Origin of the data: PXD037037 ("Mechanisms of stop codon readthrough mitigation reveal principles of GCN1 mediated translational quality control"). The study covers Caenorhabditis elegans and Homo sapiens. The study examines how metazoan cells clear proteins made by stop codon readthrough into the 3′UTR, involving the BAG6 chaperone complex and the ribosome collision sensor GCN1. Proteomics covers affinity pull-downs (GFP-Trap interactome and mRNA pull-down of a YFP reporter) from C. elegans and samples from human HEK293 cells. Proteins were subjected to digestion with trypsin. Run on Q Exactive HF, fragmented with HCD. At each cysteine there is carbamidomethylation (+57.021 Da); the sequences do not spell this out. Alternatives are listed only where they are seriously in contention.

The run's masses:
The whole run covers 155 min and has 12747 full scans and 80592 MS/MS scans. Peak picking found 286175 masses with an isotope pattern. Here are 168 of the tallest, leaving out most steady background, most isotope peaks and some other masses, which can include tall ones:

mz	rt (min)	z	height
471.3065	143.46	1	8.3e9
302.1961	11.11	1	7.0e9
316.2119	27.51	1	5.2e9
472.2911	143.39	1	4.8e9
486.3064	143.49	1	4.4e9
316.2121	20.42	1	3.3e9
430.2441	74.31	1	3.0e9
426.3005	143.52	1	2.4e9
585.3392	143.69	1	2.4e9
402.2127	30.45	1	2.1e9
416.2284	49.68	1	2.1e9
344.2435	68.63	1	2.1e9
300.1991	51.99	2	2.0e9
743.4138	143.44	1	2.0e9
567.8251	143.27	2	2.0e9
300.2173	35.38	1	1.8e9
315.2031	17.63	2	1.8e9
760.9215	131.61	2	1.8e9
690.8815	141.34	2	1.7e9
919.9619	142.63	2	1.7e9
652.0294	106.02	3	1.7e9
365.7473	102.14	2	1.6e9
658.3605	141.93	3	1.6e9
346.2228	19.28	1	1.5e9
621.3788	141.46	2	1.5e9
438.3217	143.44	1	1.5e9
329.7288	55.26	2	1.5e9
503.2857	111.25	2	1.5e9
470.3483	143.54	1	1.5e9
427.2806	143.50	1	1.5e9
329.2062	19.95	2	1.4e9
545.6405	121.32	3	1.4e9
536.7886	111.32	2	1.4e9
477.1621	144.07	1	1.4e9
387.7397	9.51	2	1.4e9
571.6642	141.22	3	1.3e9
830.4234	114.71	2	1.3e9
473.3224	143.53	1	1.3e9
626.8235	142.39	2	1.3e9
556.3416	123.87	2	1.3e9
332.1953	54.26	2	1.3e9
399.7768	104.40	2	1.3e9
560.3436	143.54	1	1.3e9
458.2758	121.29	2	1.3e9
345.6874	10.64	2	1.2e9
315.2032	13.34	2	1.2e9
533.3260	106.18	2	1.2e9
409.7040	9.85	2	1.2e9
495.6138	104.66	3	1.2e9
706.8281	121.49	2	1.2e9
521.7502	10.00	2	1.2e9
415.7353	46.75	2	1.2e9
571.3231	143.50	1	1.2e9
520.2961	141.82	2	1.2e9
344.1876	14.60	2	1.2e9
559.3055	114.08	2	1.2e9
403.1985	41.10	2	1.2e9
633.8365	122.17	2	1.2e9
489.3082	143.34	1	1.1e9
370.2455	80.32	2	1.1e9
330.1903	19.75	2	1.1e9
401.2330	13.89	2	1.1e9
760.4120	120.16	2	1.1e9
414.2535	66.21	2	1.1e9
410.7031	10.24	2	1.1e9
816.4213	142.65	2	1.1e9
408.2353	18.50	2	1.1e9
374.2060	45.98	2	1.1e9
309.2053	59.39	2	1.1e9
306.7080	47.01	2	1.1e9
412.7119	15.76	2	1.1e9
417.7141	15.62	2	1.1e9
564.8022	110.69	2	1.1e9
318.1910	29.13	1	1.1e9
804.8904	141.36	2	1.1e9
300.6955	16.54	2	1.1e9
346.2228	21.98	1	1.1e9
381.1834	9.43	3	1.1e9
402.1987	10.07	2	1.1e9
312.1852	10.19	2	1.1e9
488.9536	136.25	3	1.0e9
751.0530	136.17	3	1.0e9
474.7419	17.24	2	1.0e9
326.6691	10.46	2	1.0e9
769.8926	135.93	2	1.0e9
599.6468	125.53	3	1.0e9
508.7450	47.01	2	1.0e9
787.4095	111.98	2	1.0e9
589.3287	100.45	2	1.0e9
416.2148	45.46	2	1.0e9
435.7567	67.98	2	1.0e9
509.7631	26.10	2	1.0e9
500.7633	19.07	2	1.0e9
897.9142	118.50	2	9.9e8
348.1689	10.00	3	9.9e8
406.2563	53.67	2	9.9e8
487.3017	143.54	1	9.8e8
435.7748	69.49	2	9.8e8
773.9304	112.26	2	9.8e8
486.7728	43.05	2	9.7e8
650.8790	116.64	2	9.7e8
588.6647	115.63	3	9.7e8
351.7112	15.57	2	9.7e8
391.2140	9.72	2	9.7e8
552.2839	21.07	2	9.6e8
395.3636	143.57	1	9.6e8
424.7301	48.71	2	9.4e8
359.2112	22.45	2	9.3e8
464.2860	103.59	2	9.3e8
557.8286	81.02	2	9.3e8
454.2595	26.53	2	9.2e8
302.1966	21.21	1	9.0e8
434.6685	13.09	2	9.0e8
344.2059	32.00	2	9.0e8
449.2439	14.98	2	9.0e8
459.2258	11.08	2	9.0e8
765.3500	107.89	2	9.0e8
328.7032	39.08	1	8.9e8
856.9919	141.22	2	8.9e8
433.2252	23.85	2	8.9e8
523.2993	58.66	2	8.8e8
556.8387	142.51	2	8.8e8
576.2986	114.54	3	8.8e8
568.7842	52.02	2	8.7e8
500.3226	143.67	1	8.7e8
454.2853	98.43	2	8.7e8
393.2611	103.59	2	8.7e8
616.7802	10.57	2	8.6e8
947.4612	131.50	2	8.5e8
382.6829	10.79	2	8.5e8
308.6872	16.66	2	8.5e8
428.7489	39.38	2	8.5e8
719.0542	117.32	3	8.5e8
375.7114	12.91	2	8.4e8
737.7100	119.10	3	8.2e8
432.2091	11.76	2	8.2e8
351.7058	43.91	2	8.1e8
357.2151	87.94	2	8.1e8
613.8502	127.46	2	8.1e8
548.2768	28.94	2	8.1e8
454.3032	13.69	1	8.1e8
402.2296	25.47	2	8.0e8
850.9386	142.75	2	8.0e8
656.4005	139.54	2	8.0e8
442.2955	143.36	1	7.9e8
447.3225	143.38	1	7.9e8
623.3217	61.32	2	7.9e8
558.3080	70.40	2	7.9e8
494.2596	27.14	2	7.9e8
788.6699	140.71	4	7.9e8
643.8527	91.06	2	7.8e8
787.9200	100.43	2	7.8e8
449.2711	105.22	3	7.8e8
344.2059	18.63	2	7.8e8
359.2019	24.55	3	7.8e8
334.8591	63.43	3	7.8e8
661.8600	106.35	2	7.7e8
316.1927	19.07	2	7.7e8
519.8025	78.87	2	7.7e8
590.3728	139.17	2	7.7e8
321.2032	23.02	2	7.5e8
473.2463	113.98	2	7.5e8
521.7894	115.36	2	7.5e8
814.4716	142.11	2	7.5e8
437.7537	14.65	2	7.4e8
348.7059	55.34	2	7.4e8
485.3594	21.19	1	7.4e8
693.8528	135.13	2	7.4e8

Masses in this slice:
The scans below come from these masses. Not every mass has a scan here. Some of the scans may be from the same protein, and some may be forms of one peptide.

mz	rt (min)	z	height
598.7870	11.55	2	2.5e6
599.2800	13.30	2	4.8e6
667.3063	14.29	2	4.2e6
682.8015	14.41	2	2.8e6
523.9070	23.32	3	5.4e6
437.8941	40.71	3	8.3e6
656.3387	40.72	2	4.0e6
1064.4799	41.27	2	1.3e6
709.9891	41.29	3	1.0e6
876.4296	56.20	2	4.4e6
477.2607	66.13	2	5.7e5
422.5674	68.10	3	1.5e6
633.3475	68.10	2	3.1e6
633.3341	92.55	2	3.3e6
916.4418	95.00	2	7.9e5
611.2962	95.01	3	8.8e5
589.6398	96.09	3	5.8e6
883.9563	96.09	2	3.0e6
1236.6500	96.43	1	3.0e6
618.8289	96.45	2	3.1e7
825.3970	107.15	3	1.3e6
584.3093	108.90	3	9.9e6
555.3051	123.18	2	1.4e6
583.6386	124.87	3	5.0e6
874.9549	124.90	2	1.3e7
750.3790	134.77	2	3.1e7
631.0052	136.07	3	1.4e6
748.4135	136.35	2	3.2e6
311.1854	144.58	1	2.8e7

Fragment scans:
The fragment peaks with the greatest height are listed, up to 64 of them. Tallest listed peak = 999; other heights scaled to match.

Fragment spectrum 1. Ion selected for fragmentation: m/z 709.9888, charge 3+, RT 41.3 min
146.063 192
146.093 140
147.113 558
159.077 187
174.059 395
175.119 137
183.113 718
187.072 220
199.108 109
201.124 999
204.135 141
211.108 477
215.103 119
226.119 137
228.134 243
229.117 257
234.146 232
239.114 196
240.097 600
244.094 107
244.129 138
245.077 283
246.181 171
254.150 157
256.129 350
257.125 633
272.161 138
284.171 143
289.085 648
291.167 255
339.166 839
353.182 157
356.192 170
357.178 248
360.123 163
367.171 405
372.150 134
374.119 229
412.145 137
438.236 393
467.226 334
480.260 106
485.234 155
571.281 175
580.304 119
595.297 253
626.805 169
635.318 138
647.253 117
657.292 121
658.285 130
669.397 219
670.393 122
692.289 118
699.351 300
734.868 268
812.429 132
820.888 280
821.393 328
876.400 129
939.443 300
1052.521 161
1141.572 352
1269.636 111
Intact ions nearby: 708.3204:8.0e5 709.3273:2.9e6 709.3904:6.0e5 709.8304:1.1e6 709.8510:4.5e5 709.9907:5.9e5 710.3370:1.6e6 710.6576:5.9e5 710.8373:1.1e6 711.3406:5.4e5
ID: (ac)-MDAQGDAGAQGGSQGGPRPSNK (prob. 0.90)
Labelled peaks: 146.06 is a1, 147.11 is y1, 174.06 is b1, 244.09 is int. GDA, 244.13 is y2-NH3, 257.13 is int. AQG, 289.09 is b2, 360.12 is b3, 372.15 is int. DAQG, 571.28 is y12²⁺, 626.81 is y13-NH3²⁺, 635.32 is y13²⁺, 699.35 is y15²⁺, 734.87 is y16²⁺, 812.43 is y8, 820.89 is y18²⁺, 821.39 is y18²⁺+i, 876.40 is y19-NH3²⁺, 1141.57 is y12, 1269.64 is y13

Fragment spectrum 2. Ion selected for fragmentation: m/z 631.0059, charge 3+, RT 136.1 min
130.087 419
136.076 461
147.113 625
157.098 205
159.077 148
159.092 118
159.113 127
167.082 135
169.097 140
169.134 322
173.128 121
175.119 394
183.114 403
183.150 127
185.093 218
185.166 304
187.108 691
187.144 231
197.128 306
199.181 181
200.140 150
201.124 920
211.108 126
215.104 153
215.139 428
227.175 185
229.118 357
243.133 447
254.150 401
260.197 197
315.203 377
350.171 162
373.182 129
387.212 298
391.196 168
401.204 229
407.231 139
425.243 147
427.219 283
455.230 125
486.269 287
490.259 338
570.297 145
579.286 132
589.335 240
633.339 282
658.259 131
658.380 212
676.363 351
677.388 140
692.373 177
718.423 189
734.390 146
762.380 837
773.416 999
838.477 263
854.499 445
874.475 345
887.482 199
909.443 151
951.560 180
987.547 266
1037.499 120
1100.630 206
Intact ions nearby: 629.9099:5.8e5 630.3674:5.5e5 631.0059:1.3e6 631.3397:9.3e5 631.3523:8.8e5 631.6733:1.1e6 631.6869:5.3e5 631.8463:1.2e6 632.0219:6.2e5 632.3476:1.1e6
ID: RTDIFEFQPVTELPAK (prob. 0.99)
Labelled peaks: 130.09 is y1-NH3, 147.11 is y1, 200.14 is y2-H2O, 201.12 is y2-NH3, 315.20 is y3, 373.18 is b3, 427.22 is int. PVTE, 455.23 is b7²⁺, 486.27 is b4, 633.34 is b5, 658.38 is y6, 762.38 is b6, 854.50 is y8, 909.44 is b7, 1037.50 is b8

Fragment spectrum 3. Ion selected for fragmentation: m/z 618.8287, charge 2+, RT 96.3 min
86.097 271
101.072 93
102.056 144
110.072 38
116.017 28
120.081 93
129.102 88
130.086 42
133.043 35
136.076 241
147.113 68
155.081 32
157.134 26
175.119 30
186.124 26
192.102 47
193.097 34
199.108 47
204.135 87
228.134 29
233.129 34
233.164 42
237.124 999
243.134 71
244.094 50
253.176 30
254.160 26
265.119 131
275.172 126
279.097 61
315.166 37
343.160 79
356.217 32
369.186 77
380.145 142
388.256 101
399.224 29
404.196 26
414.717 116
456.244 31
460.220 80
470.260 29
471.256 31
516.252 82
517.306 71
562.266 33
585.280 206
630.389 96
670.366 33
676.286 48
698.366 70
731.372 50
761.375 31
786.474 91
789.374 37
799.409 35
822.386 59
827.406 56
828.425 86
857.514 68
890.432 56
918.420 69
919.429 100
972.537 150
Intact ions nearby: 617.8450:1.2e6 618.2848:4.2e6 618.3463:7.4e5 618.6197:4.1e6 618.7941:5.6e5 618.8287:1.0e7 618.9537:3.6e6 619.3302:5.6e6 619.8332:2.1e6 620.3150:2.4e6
ID: TYDAGVIELAGK (prob. 0.99)
Labelled peaks: 86.10 is Imm-L/I, 102.06 is Imm-E, 129.10 is y1-H2O, 130.09 is y1-NH3, 136.08 is Imm-Y, 147.11 is y1, 186.12 is y2-H2O, 204.14 is y2, 228.13 is int. AGV, 237.12 is a2, 243.13 is int. IE, 244.09 is int. DAG, 265.12 is b2, 275.17 is y3, 279.10 is int. YD, 343.16 is int. DAGV, 356.22 is int. IEL, 380.15 is b3, 388.26 is y4, 399.22 is int. GVIE, 630.39 is y6, 786.47 is y8, 857.51 is y9, 972.54 is y10

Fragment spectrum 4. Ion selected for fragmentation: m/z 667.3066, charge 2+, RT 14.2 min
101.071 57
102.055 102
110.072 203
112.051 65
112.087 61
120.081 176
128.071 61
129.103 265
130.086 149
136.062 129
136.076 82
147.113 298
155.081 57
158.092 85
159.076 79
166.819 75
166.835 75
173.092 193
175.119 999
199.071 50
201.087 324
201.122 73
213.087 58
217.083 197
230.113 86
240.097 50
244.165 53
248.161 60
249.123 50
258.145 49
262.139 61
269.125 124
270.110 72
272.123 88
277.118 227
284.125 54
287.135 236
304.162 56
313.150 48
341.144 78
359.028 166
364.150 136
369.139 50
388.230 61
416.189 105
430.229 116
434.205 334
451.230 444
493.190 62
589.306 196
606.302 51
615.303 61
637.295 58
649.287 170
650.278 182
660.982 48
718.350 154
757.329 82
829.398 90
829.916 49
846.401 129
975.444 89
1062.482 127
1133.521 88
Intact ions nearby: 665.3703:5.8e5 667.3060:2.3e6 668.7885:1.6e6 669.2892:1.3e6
ID: AEASEQESNGGVR (prob. 0.99)
Labelled peaks: 101.07 is Imm-Q, 102.06 is Imm-E, 112.09 is Imm-R-NH3, 158.09 is y1-NH3, 173.09 is a2, 175.12 is y1, 201.09 is b2, 272.12 is b3, 341.14 is b4-H2O, 388.23 is y4, 589.31 is y6, 718.35 is y7, 846.40 is y8, 975.44 is y9, 1062.48 is y10, 1133.52 is y11

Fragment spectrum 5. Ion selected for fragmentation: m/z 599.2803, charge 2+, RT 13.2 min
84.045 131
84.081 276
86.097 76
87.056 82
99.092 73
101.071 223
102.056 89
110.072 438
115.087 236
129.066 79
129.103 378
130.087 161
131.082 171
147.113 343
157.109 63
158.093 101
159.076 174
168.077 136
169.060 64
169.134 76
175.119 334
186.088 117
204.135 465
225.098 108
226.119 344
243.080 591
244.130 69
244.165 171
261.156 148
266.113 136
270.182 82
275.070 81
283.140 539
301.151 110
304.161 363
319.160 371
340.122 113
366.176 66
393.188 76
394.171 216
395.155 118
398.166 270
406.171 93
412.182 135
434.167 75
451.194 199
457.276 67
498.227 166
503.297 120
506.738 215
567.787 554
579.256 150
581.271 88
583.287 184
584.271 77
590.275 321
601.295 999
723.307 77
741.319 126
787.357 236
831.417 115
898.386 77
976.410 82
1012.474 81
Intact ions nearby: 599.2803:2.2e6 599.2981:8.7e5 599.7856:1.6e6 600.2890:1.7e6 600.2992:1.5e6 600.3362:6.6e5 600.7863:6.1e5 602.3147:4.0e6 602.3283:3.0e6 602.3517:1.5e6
ID: QGPQGEPGQN(deam)GK (prob. 0.99)
Labelled peaks: 84.05 is Imm-E-H2O, 84.08 is Imm-K-NH3, 101.07 is a1, 102.06 is Imm-E, 129.10 is y1-H2O, 130.09 is y1-NH3, 147.11 is y1, 158.09 is a2, 168.08 is b2-H2O, 169.06 is b2-NH3, 186.09 is b2, 204.14 is y2, 226.12 is int. PQ, 266.11 is b3-NH3, 283.14 is b3, 301.15 is y6²⁺, 319.16 is y3, 393.19 is b4-H2O, 394.17 is b4-NH3, 398.17 is int. PGQN(deam), 412.18 is int. PQGE, 451.19 is b5-NH3, 498.23 is y10-NH3²⁺, 506.74 is y10²⁺, 579.26 is b6-H2O, 584.27 is y6-NH3, 590.28 is precursor-H2O²⁺, 601.30 is y6, 787.36 is y8, 898.39 is y9-NH3, 976.41 is b10-H2O, 1012.47 is y10

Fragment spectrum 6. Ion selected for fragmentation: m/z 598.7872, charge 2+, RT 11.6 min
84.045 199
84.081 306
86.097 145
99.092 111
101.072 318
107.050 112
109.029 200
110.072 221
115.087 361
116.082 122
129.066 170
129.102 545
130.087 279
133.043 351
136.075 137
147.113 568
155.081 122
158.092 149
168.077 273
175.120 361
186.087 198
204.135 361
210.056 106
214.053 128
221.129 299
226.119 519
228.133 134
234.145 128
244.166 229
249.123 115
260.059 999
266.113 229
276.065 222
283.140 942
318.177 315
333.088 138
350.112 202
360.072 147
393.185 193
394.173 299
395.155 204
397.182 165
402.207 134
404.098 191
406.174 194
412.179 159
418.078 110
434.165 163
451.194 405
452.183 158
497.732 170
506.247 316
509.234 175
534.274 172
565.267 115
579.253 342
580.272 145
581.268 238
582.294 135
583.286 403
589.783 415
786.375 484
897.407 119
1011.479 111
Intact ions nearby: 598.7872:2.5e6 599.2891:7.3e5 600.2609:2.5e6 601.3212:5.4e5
Relative to scan 5, the neutral mass is about 0.99 Da lighter. The peaks in common include that scan's b2, b3, y1 and y2. Shifted by that mass, divided by the ion's charge: scan 5's y3 to 318.18, y8 to 786.38, y10 to 1011.48, y10²⁺ to 506.25.
ID: QGPQGEPGQNGK (prob. 0.99)
Labelled peaks: 84.05 is Imm-E-H2O, 84.08 is Imm-K-NH3, 101.07 is a1, 129.10 is y1-H2O, 130.09 is y1-NH3, 147.11 is y1, 155.08 is int. GP, 158.09 is a2, 168.08 is b2-H2O, 186.09 is b2, 204.14 is y2, 226.12 is int. PQ, 266.11 is b3-NH3, 283.14 is b3, 318.18 is y3, 393.19 is b4-H2O, 394.17 is b4-NH3, 397.18 is int. PGQN, 451.19 is b5-NH3, 497.73 is y10-NH3²⁺, 506.25 is y10²⁺, 509.23 is int. PQGEP, 579.25 is b6-H2O, 583.29 is y6-NH3, 589.78 is precursor-H2O²⁺, 786.38 is y8, 897.41 is y9-NH3, 1011.48 is y10

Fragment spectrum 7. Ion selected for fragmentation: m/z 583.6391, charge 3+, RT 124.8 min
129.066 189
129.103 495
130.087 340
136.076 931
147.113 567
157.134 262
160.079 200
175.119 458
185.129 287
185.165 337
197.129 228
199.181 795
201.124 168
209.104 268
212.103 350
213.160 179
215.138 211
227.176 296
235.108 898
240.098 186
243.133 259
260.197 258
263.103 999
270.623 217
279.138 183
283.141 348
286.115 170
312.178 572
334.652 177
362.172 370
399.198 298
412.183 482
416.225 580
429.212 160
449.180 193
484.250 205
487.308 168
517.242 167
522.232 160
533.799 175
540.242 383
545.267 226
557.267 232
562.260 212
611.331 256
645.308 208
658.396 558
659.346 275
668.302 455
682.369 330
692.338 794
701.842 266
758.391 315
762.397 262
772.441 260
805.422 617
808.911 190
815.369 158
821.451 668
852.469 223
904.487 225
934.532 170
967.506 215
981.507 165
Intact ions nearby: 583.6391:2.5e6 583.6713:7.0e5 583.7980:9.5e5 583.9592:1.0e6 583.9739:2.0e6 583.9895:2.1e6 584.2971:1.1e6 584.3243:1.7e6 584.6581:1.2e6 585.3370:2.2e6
ID: PNAEQQFLYGNNILK (prob. 0.99)
Labelled peaks: 129.10 is y1-H2O, 130.09 is y1-NH3, 136.08 is Imm-Y, 147.11 is y1, 212.10 is b2, 260.20 is y2, 283.14 is b3, 286.12 is int. GNN, 399.20 is int. GNNI, 412.18 is b4, 449.18 is int. YGNN, 522.23 is b5-H2O, 540.24 is b5, 658.40 is y6, 668.30 is b6, 815.37 is b7, 821.45 is y7, 934.53 is y8

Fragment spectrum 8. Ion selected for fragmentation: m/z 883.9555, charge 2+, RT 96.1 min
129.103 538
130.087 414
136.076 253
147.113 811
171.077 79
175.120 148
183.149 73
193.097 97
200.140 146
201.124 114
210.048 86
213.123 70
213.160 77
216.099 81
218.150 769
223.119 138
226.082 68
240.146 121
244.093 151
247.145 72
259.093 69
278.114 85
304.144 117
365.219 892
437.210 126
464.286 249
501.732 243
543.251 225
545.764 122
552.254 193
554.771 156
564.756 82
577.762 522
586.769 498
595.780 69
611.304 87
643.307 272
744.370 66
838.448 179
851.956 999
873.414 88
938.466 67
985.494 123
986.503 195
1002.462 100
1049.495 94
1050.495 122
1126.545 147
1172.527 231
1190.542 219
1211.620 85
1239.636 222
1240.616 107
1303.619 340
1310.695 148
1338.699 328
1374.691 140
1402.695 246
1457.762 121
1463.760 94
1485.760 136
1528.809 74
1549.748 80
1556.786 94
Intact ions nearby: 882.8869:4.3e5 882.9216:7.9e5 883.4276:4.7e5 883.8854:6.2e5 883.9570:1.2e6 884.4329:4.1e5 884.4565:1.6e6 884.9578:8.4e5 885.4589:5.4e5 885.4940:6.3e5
ID: M(ox)RPLTEEETSLVFAK (prob. 0.99)
Labelled peaks: 129.10 is y1-H2O, 130.09 is y1-NH3, 147.11 is y1, 200.14 is y2-H2O, 201.12 is y2-NH3, 213.16 is int. LV, 218.15 is y2, 240.15 is b2-CH4SO, 247.15 is int. VF, 259.09 is int. EE, 304.14 is b2, 365.22 is y3, 437.21 is b7²⁺, 464.29 is y4, 501.73 is b8²⁺, 543.25 is b9-H2O²⁺, 552.25 is b9²⁺, 586.77 is b10-H2O²⁺, 595.78 is b10²⁺, 643.31 is b11-H2O²⁺, 744.37 is b6, 851.96 is precursor-CH4SO²⁺, 873.41 is b7, 1002.46 is b8, 1126.55 is b10-CH4SO, 1172.53 is b10-H2O, 1190.54 is b10, 1303.62 is b11, 1338.70 is b12-CH4SO, 1374.69 is a12, 1402.70 is b12, 1463.76 is y13, 1485.76 is b13-CH4SO, 1549.75 is b13

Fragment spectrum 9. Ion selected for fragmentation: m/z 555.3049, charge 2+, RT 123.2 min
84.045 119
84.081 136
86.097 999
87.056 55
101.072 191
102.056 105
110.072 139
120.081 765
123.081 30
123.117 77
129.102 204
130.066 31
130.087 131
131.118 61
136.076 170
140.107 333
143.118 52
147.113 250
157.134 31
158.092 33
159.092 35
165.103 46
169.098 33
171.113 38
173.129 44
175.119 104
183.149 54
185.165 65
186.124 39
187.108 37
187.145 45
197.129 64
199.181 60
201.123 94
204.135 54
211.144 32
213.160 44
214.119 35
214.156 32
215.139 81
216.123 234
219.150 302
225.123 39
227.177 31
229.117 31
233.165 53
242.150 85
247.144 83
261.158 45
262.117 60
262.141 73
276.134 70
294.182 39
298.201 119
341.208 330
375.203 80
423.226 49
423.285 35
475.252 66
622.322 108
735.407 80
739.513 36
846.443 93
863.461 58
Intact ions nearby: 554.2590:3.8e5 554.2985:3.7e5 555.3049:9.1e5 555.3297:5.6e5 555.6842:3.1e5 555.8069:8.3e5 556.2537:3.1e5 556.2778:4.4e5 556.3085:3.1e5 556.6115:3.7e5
ID: VFQLFNVDK (prob. 0.99)
Labelled peaks: 84.05 is Imm-Q-NH3, 84.08 is Imm-K-NH3, 86.10 is Imm-L/I, 87.06 is Imm-N, 101.07 is Imm-Q, 120.08 is Imm-F, 129.10 is y1-H2O, 130.09 is y1-NH3, 147.11 is y1, 186.12 is int. NV-CO, 214.12 is int. NV, 214.16 is int. QL-CO, 219.15 is a2, 233.17 is int. LF-CO, 242.15 is int. QL, 247.14 is b2, 261.16 is int. LF, 262.12 is int. FN, 262.14 is y2, 276.13 is int. FQ, 375.20 is b3, 423.23 is y7-H2O²⁺, 475.25 is y4, 622.32 is y5, 735.41 is y6, 846.44 is y7-NH3, 863.46 is y7

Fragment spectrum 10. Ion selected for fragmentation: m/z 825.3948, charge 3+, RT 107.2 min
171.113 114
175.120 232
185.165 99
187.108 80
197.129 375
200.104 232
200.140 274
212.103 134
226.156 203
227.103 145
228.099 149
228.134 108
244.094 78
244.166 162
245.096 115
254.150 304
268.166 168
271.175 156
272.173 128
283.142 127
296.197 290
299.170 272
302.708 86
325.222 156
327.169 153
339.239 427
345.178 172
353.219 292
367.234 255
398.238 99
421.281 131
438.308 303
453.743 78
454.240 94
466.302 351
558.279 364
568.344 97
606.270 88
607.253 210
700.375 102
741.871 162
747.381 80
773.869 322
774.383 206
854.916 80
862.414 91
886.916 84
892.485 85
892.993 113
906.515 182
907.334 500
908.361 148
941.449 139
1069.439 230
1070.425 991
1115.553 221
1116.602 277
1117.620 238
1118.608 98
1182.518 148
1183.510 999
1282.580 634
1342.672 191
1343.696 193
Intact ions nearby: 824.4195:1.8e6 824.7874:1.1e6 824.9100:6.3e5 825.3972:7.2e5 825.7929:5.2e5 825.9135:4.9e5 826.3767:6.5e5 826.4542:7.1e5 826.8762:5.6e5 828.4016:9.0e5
ID: GSTVIQDPEPM(ox)FTIDEHTGQVR isolated at M+1 (prob. 0.55)
Labelled peaks: 175.12 is y1, 228.10 is b3-H2O, 327.17 is b4-H2O, 345.18 is b4, 741.87 is y13-CH4SO²⁺, 773.87 is y13²⁺, 854.92 is y15-CH4SO²⁺, 886.92 is y15²⁺, 941.45 is y8

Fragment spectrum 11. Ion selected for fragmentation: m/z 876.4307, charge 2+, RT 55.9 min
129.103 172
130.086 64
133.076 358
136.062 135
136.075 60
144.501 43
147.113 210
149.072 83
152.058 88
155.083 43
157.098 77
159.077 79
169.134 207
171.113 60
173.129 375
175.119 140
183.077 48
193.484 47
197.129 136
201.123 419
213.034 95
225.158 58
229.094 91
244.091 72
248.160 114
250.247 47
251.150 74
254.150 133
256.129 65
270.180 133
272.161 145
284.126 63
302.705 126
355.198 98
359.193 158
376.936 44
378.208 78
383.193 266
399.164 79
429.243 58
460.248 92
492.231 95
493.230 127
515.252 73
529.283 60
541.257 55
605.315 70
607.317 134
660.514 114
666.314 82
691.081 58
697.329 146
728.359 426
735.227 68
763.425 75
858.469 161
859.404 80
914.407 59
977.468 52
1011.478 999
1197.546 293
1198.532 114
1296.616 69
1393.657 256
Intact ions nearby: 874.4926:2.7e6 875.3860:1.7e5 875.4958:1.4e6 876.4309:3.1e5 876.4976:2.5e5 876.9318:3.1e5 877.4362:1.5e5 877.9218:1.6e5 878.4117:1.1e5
ID: TVASPVGEPGEP(ox)GEQGPK (prob. 0.70)
Labelled peaks: 129.10 is y1-H2O, 130.09 is y1-NH3, 147.11 is y1, 155.08 is int. PG, 157.10 is int. VG, 159.08 is int. AS, 169.13 is int. PV-CO, 171.11 is int. VA, 173.13 is a2, 197.13 is int. PV, 201.12 is b2, 254.15 is b3-H2O, 256.13 is int. ASP, 272.16 is b3, 284.13 is int. GEP, 355.20 is int. VASP, 359.19 is b4, 383.19 is int. PVGE, 429.24 is y4, 541.26 is y5-NH3, 697.33 is y14²⁺, 728.36 is y7, 914.41 is y9, 1011.48 is y10, 1197.55 is y12, 1296.62 is y13, 1393.66 is y14

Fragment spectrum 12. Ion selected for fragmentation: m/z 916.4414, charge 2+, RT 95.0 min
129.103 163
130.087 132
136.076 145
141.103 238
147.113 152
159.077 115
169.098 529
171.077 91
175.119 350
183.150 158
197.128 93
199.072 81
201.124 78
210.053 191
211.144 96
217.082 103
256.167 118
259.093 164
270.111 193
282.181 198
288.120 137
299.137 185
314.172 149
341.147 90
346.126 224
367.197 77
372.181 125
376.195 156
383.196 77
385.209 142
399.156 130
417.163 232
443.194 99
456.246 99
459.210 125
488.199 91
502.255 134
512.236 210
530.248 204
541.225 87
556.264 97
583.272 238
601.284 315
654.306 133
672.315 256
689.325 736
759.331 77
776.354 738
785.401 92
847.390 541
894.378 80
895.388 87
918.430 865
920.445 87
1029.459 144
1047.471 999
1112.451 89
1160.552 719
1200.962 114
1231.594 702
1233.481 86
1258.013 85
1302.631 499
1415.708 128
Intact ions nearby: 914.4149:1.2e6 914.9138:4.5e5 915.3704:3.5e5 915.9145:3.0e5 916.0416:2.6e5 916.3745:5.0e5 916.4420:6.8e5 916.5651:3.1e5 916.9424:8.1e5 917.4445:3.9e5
ID: ASEELAALEAASPSENSR (prob. 0.99)
Labelled peaks: 159.08 is b2, 175.12 is y1, 199.07 is int. SE-H2O, 217.08 is int. SE, 256.17 is int. LAA, 259.09 is int. EE, 270.11 is b3-H2O, 288.12 is b3, 314.17 is int. ELA, 346.13 is int. SEE, 376.20 is y3, 385.21 is int. ELAA, 399.16 is b4-H2O, 417.16 is b4, 459.21 is int. SEEL, 502.26 is a5, 512.24 is b5-H2O, 530.25 is b5, 583.27 is b6-H2O, 601.28 is b6, 654.31 is b7-H2O, 672.32 is b7, 689.33 is y6, 759.33 is y7-NH3, 776.35 is y7, 785.40 is b8, 847.39 is y8, 918.43 is y9, 1029.46 is y10-H2O, 1047.47 is y10, 1160.55 is y11, 1231.59 is y12, 1302.63 is y13, 1415.71 is y14

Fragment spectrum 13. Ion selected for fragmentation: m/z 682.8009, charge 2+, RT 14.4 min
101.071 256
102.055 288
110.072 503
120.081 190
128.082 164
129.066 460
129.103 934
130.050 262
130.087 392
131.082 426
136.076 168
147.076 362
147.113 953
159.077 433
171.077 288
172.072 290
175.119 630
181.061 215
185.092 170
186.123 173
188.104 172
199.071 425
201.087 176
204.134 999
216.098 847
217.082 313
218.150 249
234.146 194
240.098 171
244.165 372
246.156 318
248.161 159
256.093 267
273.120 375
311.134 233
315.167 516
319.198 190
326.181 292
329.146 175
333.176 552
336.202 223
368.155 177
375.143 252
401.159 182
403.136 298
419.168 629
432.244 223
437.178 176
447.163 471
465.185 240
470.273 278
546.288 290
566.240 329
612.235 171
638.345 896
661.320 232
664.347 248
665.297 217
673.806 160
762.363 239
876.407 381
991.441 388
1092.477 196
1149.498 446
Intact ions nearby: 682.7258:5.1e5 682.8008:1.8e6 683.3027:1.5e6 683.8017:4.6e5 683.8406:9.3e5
ID: TNGTDNTDNVEGK (prob. 0.99)
Labelled peaks: 102.06 is Imm-E, 129.10 is y1-H2O, 130.09 is y1-NH3, 147.11 is y1, 186.12 is y2-H2O, 188.10 is a2, 199.07 is b2-NH3, 204.13 is y2, 216.10 is b2, 256.09 is b3-NH3, 273.12 is b3, 315.17 is y3-H2O, 329.15 is int. DNV, 333.18 is y3, 432.24 is y4, 546.29 is y5, 661.32 is y6, 762.36 is y7, 876.41 is y8, 991.44 is y9, 1092.48 is y10, 1149.50 is y11

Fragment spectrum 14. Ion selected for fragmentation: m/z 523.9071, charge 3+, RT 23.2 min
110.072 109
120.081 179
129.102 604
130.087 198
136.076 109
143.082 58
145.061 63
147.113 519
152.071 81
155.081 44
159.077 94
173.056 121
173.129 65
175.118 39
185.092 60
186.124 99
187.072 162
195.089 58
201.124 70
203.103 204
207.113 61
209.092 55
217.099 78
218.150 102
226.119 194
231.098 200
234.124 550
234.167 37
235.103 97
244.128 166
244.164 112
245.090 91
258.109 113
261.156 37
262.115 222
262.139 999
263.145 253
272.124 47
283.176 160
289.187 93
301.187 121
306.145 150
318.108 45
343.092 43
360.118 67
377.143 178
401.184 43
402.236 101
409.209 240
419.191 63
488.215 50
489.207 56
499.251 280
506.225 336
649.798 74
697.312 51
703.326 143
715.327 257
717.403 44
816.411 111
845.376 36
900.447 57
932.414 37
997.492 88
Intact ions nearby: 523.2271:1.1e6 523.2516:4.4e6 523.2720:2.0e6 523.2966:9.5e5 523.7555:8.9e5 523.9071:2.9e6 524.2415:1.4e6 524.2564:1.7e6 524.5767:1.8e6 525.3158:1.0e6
ID: DGVDGEPGKP(ox)GEDGPK (prob. 0.70)
Labelled peaks: 129.10 is y1-H2O, 130.09 is y1-NH3, 145.06 is a2, 147.11 is y1, 173.06 is b2, 244.13 is a3, 244.16 is y2, 272.12 is b3, 283.18 is y3-H2O, 301.19 is y3, 419.19 is b9-H2O²⁺, 499.25 is y10²⁺, 649.80 is y13²⁺, 697.31 is y7-H2O, 715.33 is y7, 900.45 is y9, 997.49 is y10

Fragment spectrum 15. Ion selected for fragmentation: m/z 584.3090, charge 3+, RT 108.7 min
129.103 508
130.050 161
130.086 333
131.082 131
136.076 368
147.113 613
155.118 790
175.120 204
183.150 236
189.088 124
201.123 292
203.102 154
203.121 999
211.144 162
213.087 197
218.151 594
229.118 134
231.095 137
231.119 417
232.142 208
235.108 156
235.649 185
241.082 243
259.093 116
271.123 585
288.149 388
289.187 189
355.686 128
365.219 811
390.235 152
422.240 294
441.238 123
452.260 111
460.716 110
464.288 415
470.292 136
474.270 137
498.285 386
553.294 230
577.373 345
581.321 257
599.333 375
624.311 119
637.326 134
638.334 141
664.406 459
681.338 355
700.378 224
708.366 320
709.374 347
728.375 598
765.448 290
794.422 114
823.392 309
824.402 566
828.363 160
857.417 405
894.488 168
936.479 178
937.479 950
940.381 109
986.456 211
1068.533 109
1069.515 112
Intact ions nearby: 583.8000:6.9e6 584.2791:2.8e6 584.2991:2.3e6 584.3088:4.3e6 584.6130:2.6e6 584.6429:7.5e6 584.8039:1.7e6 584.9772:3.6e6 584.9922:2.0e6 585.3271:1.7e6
Against scan 8, this peptide measures about 15.99 Da lighter. Shared peaks include that scan's y1, y2, y3 and y4. Shifted by that mass: that scan's b2 to 288.15, b6 to 728.38, b7 to 857.42, b8 to 986.46.
ID: MRPLTEEETSLVFAK (prob. 0.99)
Labelled peaks: 129.10 is y1-H2O, 130.09 is y1-NH3, 147.11 is y1, 183.15 is int. PL-CO, 189.09 is int. TS, 201.12 is y2-NH3, 203.10 is int. TE-CO, 211.14 is int. PL, 213.09 is int. TE-H2O, 218.15 is y2, 231.10 is int. TE, 241.08 is int. EE-H2O, 259.09 is int. EE, 271.12 is b2-NH3, 288.15 is b2, 289.19 is y5²⁺, 355.69 is b6-H2O²⁺, 365.22 is y3, 464.29 is y4, 470.29 is a4, 498.29 is b4, 577.37 is y5, 581.32 is b5-H2O, 599.33 is b5, 664.41 is y6, 700.38 is a6, 728.38 is b6, 765.45 is y7, 857.42 is b7, 894.49 is y8, 986.46 is b8, 1069.52 is b9-H2O

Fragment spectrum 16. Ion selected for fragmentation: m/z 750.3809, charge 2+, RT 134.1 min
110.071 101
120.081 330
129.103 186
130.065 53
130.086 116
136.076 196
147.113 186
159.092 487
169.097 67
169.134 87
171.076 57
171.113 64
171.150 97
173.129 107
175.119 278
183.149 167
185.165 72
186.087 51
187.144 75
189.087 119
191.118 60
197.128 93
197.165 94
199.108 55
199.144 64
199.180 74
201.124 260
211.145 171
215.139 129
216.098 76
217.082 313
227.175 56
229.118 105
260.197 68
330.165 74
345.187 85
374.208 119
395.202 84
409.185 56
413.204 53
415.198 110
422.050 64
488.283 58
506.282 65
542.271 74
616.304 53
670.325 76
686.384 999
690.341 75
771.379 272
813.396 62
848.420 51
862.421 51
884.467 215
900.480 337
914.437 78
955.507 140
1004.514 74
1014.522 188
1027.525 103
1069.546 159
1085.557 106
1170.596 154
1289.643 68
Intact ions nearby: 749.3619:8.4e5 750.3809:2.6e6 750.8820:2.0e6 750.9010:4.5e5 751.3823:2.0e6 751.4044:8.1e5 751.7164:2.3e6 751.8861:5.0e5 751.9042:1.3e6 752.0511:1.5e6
ID: SELTNALTQFGYR (prob. 0.99)
Labelled peaks: 120.08 is Imm-F, 136.08 is Imm-Y, 175.12 is y1, 189.09 is a2, 217.08 is b2, 330.17 is b3, 395.20 is y3, 413.20 is b4-H2O, 542.27 is y4, 616.30 is b6, 670.33 is y5, 771.38 is y6, 813.40 is b8-NH3, 884.47 is y7, 955.51 is y8, 1069.55 is y9, 1170.60 is y10

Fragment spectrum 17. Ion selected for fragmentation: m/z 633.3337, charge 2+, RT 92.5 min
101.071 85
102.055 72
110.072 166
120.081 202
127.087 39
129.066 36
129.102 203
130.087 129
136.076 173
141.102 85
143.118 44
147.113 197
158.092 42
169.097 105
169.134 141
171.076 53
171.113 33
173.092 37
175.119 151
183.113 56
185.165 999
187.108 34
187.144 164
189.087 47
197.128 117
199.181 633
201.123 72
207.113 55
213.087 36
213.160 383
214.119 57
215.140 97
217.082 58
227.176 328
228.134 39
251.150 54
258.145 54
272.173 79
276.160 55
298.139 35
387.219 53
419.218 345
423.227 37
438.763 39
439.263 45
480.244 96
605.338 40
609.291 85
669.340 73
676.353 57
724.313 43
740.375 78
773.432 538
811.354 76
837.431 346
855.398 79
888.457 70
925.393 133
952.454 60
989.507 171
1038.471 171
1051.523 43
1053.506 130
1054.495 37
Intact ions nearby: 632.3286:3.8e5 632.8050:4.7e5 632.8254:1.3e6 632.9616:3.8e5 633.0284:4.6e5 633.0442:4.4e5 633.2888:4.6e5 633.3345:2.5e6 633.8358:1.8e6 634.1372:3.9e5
ID: LVTDPAFM(ox)VTR (prob. 0.99)
Labelled peaks: 120.08 is Imm-F, 158.09 is y1-NH3, 175.12 is y1, 185.17 is a2, 213.16 is b2, 387.22 is y7-CH4SO²⁺, 419.22 is y7²⁺, 605.34 is y5-CH4SO, 669.34 is y5, 740.38 is y6, 773.43 is y7-CH4SO, 837.43 is y7, 888.46 is y8-CH4SO, 952.45 is y8, 989.51 is y9-CH4SO, 1053.51 is y9

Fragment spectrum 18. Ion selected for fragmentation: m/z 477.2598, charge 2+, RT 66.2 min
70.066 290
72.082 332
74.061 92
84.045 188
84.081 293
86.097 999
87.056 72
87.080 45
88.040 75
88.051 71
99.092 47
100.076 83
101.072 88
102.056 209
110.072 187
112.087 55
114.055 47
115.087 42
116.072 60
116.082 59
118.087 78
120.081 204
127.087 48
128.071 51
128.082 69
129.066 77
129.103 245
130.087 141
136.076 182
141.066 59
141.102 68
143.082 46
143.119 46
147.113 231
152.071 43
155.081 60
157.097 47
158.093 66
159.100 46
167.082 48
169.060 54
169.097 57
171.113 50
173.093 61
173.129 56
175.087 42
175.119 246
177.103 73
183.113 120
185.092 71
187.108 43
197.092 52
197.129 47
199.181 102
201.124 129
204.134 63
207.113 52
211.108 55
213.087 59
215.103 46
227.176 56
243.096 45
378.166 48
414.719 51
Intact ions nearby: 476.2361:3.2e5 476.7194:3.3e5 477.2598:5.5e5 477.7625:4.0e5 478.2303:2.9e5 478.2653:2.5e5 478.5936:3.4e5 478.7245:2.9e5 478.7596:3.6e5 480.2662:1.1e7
ID: no reliable match

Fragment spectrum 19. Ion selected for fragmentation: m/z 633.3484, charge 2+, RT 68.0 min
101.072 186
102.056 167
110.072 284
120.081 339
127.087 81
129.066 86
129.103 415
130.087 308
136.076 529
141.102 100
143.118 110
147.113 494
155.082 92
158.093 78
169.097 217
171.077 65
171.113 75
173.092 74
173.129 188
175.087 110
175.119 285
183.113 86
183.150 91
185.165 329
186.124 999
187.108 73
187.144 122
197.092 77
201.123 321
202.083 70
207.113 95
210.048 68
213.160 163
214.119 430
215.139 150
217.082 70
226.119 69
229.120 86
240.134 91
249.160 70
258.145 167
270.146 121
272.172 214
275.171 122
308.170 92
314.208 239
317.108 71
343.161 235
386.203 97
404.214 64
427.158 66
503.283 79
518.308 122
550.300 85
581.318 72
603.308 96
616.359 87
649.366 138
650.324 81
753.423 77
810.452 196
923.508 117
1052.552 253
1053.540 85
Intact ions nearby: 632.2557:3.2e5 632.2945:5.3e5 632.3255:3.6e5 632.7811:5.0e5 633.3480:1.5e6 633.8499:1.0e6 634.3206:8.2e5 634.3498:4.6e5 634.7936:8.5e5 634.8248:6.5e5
ID: NVELGHLVEQK (prob. 0.99)
Labelled peaks: 101.07 is Imm-Q, 102.06 is Imm-E, 110.07 is Imm-H, 129.10 is y1-H2O, 130.09 is y1-NH3, 147.11 is y1, 186.12 is a2, 197.09 is b2-NH3, 214.12 is b2, 258.15 is y2-NH3, 275.17 is y2, 308.17 is int. LGH, 343.16 is b3, 386.20 is y3-H2O, 404.21 is y3, 503.28 is y4, 650.32 is b6, 753.42 is y6, 810.45 is y7

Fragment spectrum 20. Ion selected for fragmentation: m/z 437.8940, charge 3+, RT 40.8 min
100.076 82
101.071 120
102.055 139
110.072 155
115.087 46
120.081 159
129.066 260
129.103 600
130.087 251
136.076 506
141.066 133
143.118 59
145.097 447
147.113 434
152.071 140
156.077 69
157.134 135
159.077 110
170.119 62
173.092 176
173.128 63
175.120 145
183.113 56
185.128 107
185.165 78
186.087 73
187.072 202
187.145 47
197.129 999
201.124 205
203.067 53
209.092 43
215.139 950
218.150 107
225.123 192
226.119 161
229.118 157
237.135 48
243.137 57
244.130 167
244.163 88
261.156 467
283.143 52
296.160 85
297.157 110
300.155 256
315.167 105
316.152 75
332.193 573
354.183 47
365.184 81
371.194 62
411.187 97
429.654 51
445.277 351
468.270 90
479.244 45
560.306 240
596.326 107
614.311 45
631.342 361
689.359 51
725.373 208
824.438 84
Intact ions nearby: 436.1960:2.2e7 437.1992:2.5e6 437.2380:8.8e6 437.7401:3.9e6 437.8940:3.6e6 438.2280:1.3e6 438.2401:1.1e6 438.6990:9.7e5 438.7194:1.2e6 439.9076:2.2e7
ID: TASDLVEQGHVR (prob. 0.90)
Labelled peaks: 101.07 is Imm-Q, 102.06 is Imm-E, 110.07 is Imm-H, 145.10 is a2, 173.09 is b2, 175.12 is y1, 354.18 is y6-H2O²⁺, 468.27 is y4, 596.33 is y5, 725.37 is y6, 824.44 is y7

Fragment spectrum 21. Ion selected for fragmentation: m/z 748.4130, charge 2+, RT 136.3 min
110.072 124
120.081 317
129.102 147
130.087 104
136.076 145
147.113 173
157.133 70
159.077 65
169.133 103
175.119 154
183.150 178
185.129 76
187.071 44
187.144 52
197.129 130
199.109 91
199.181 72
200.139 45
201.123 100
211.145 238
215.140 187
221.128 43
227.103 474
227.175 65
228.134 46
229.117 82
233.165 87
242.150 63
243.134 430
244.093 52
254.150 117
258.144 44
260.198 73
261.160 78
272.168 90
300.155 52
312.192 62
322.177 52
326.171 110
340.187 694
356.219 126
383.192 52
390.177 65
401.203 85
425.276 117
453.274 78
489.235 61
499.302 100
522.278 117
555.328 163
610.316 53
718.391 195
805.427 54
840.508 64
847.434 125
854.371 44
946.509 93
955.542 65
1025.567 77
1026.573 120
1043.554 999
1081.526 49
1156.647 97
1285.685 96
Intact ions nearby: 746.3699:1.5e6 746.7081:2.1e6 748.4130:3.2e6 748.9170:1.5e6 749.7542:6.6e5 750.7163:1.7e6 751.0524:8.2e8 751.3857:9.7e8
ID: LPELPVEYPSVPR (prob. 0.99)
Labelled peaks: 136.08 is Imm-Y, 169.13 is int. PV-CO, 175.12 is y1, 183.15 is a2, 197.13 is int. PV, 199.11 is int. PE-CO, 201.12 is int. VE-CO, 211.15 is b2, 215.14 is int. EL-CO, 227.10 is int. PE, 229.12 is int. VE, 243.13 is int. EL, 272.17 is y2, 312.19 is a3, 322.18 is b3-H2O, 326.17 is int. PVE, 340.19 is b3, 425.28 is a4, 453.27 is b4, 489.24 is int. PVEY, 522.28 is y9²⁺, 555.33 is y5, 718.39 is y6, 847.43 is y7, 946.51 is y8, 1043.55 is y9, 1156.65 is y10, 1285.69 is y11

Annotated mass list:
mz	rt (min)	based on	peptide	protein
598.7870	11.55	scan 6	QGPQGEPGQNGK	col-138
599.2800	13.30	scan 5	QGPQGEPGQN(deam)GK	col-138
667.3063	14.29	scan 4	AEASEQESNGGVR	algn-3
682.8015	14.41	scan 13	TNGTDNTDNVEGK	mct-6
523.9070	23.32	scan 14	DGVDGEPGKP(ox)GEDGPK (uncertain)	col-138, if the peptide is right
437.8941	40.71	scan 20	TASDLVEQGHVR	C48B6.2
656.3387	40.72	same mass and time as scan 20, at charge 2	TASDLVEQGHVR	C48B6.2
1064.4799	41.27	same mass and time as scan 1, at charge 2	(ac)-MDAQGDAGAQGGSQGGPRPSNK	snb-1
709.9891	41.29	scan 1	(ac)-MDAQGDAGAQGGSQGGPRPSNK	snb-1
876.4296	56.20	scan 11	TVASPVGEPGEP(ox)GEQGPK (uncertain)	col-138, if the peptide is right
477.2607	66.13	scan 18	unknown	-
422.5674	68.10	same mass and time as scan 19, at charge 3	NVELGHLVEQK	unc-18
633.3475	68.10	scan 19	NVELGHLVEQK	unc-18
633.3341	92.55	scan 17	LVTDPAFM(ox)VTR	C48B6.2
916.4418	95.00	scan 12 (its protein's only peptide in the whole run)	ASEELAALEAASPSENSR	wrb-1 (rests on one peptide)
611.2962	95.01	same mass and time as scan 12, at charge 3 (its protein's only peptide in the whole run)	ASEELAALEAASPSENSR	wrb-1 (rests on one peptide)
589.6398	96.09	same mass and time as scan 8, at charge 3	M(ox)RPLTEEETSLVFAK	C43E11.9
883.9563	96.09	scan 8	M(ox)RPLTEEETSLVFAK	C43E11.9
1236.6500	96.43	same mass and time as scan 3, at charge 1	TYDAGVIELAGK	ttr-2
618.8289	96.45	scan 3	TYDAGVIELAGK	ttr-2
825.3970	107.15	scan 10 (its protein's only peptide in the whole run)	GSTVIQDPEPM(ox)FTIDEHTGQVR isolated at M+1 (uncertain)	fzy-1, if the peptide is right (rests on one peptide)
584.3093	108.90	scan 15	MRPLTEEETSLVFAK	C43E11.9
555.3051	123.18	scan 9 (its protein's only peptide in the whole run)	VFQLFNVDK	fzy-1 (rests on one peptide)
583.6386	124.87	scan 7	PNAEQQFLYGNNILK	C43E11.9
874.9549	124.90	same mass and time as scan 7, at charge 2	PNAEQQFLYGNNILK	C43E11.9
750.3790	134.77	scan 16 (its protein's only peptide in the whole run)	SELTNALTQFGYR	EF-hand domain-containing protein (Q95Y96) (rests on one peptide)
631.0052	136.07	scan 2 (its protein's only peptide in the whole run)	RTDIFEFQPVTELPAK	ikke-1 (rests on one peptide)
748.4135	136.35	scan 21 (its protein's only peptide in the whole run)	LPELPVEYPSVPR	PKD_channel domain-containing protein (Q9XVZ7) (rests on one peptide)
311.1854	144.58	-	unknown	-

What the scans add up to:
- Scans 7, 8 and 15: 2 peptides of 60S ribosome subunit biogenesis protein NIP7 homolog (C43E11.9, P91154). These scans cover residues 1-15 and 101-115 of its 180 residues.
- Scans 17 and 20: 2 peptides of U3 small nucleolar ribonucleoprotein protein imp3 (C48B6.2, O01513). These scans cover residues 125-136 and 141-151 of its 183 residues.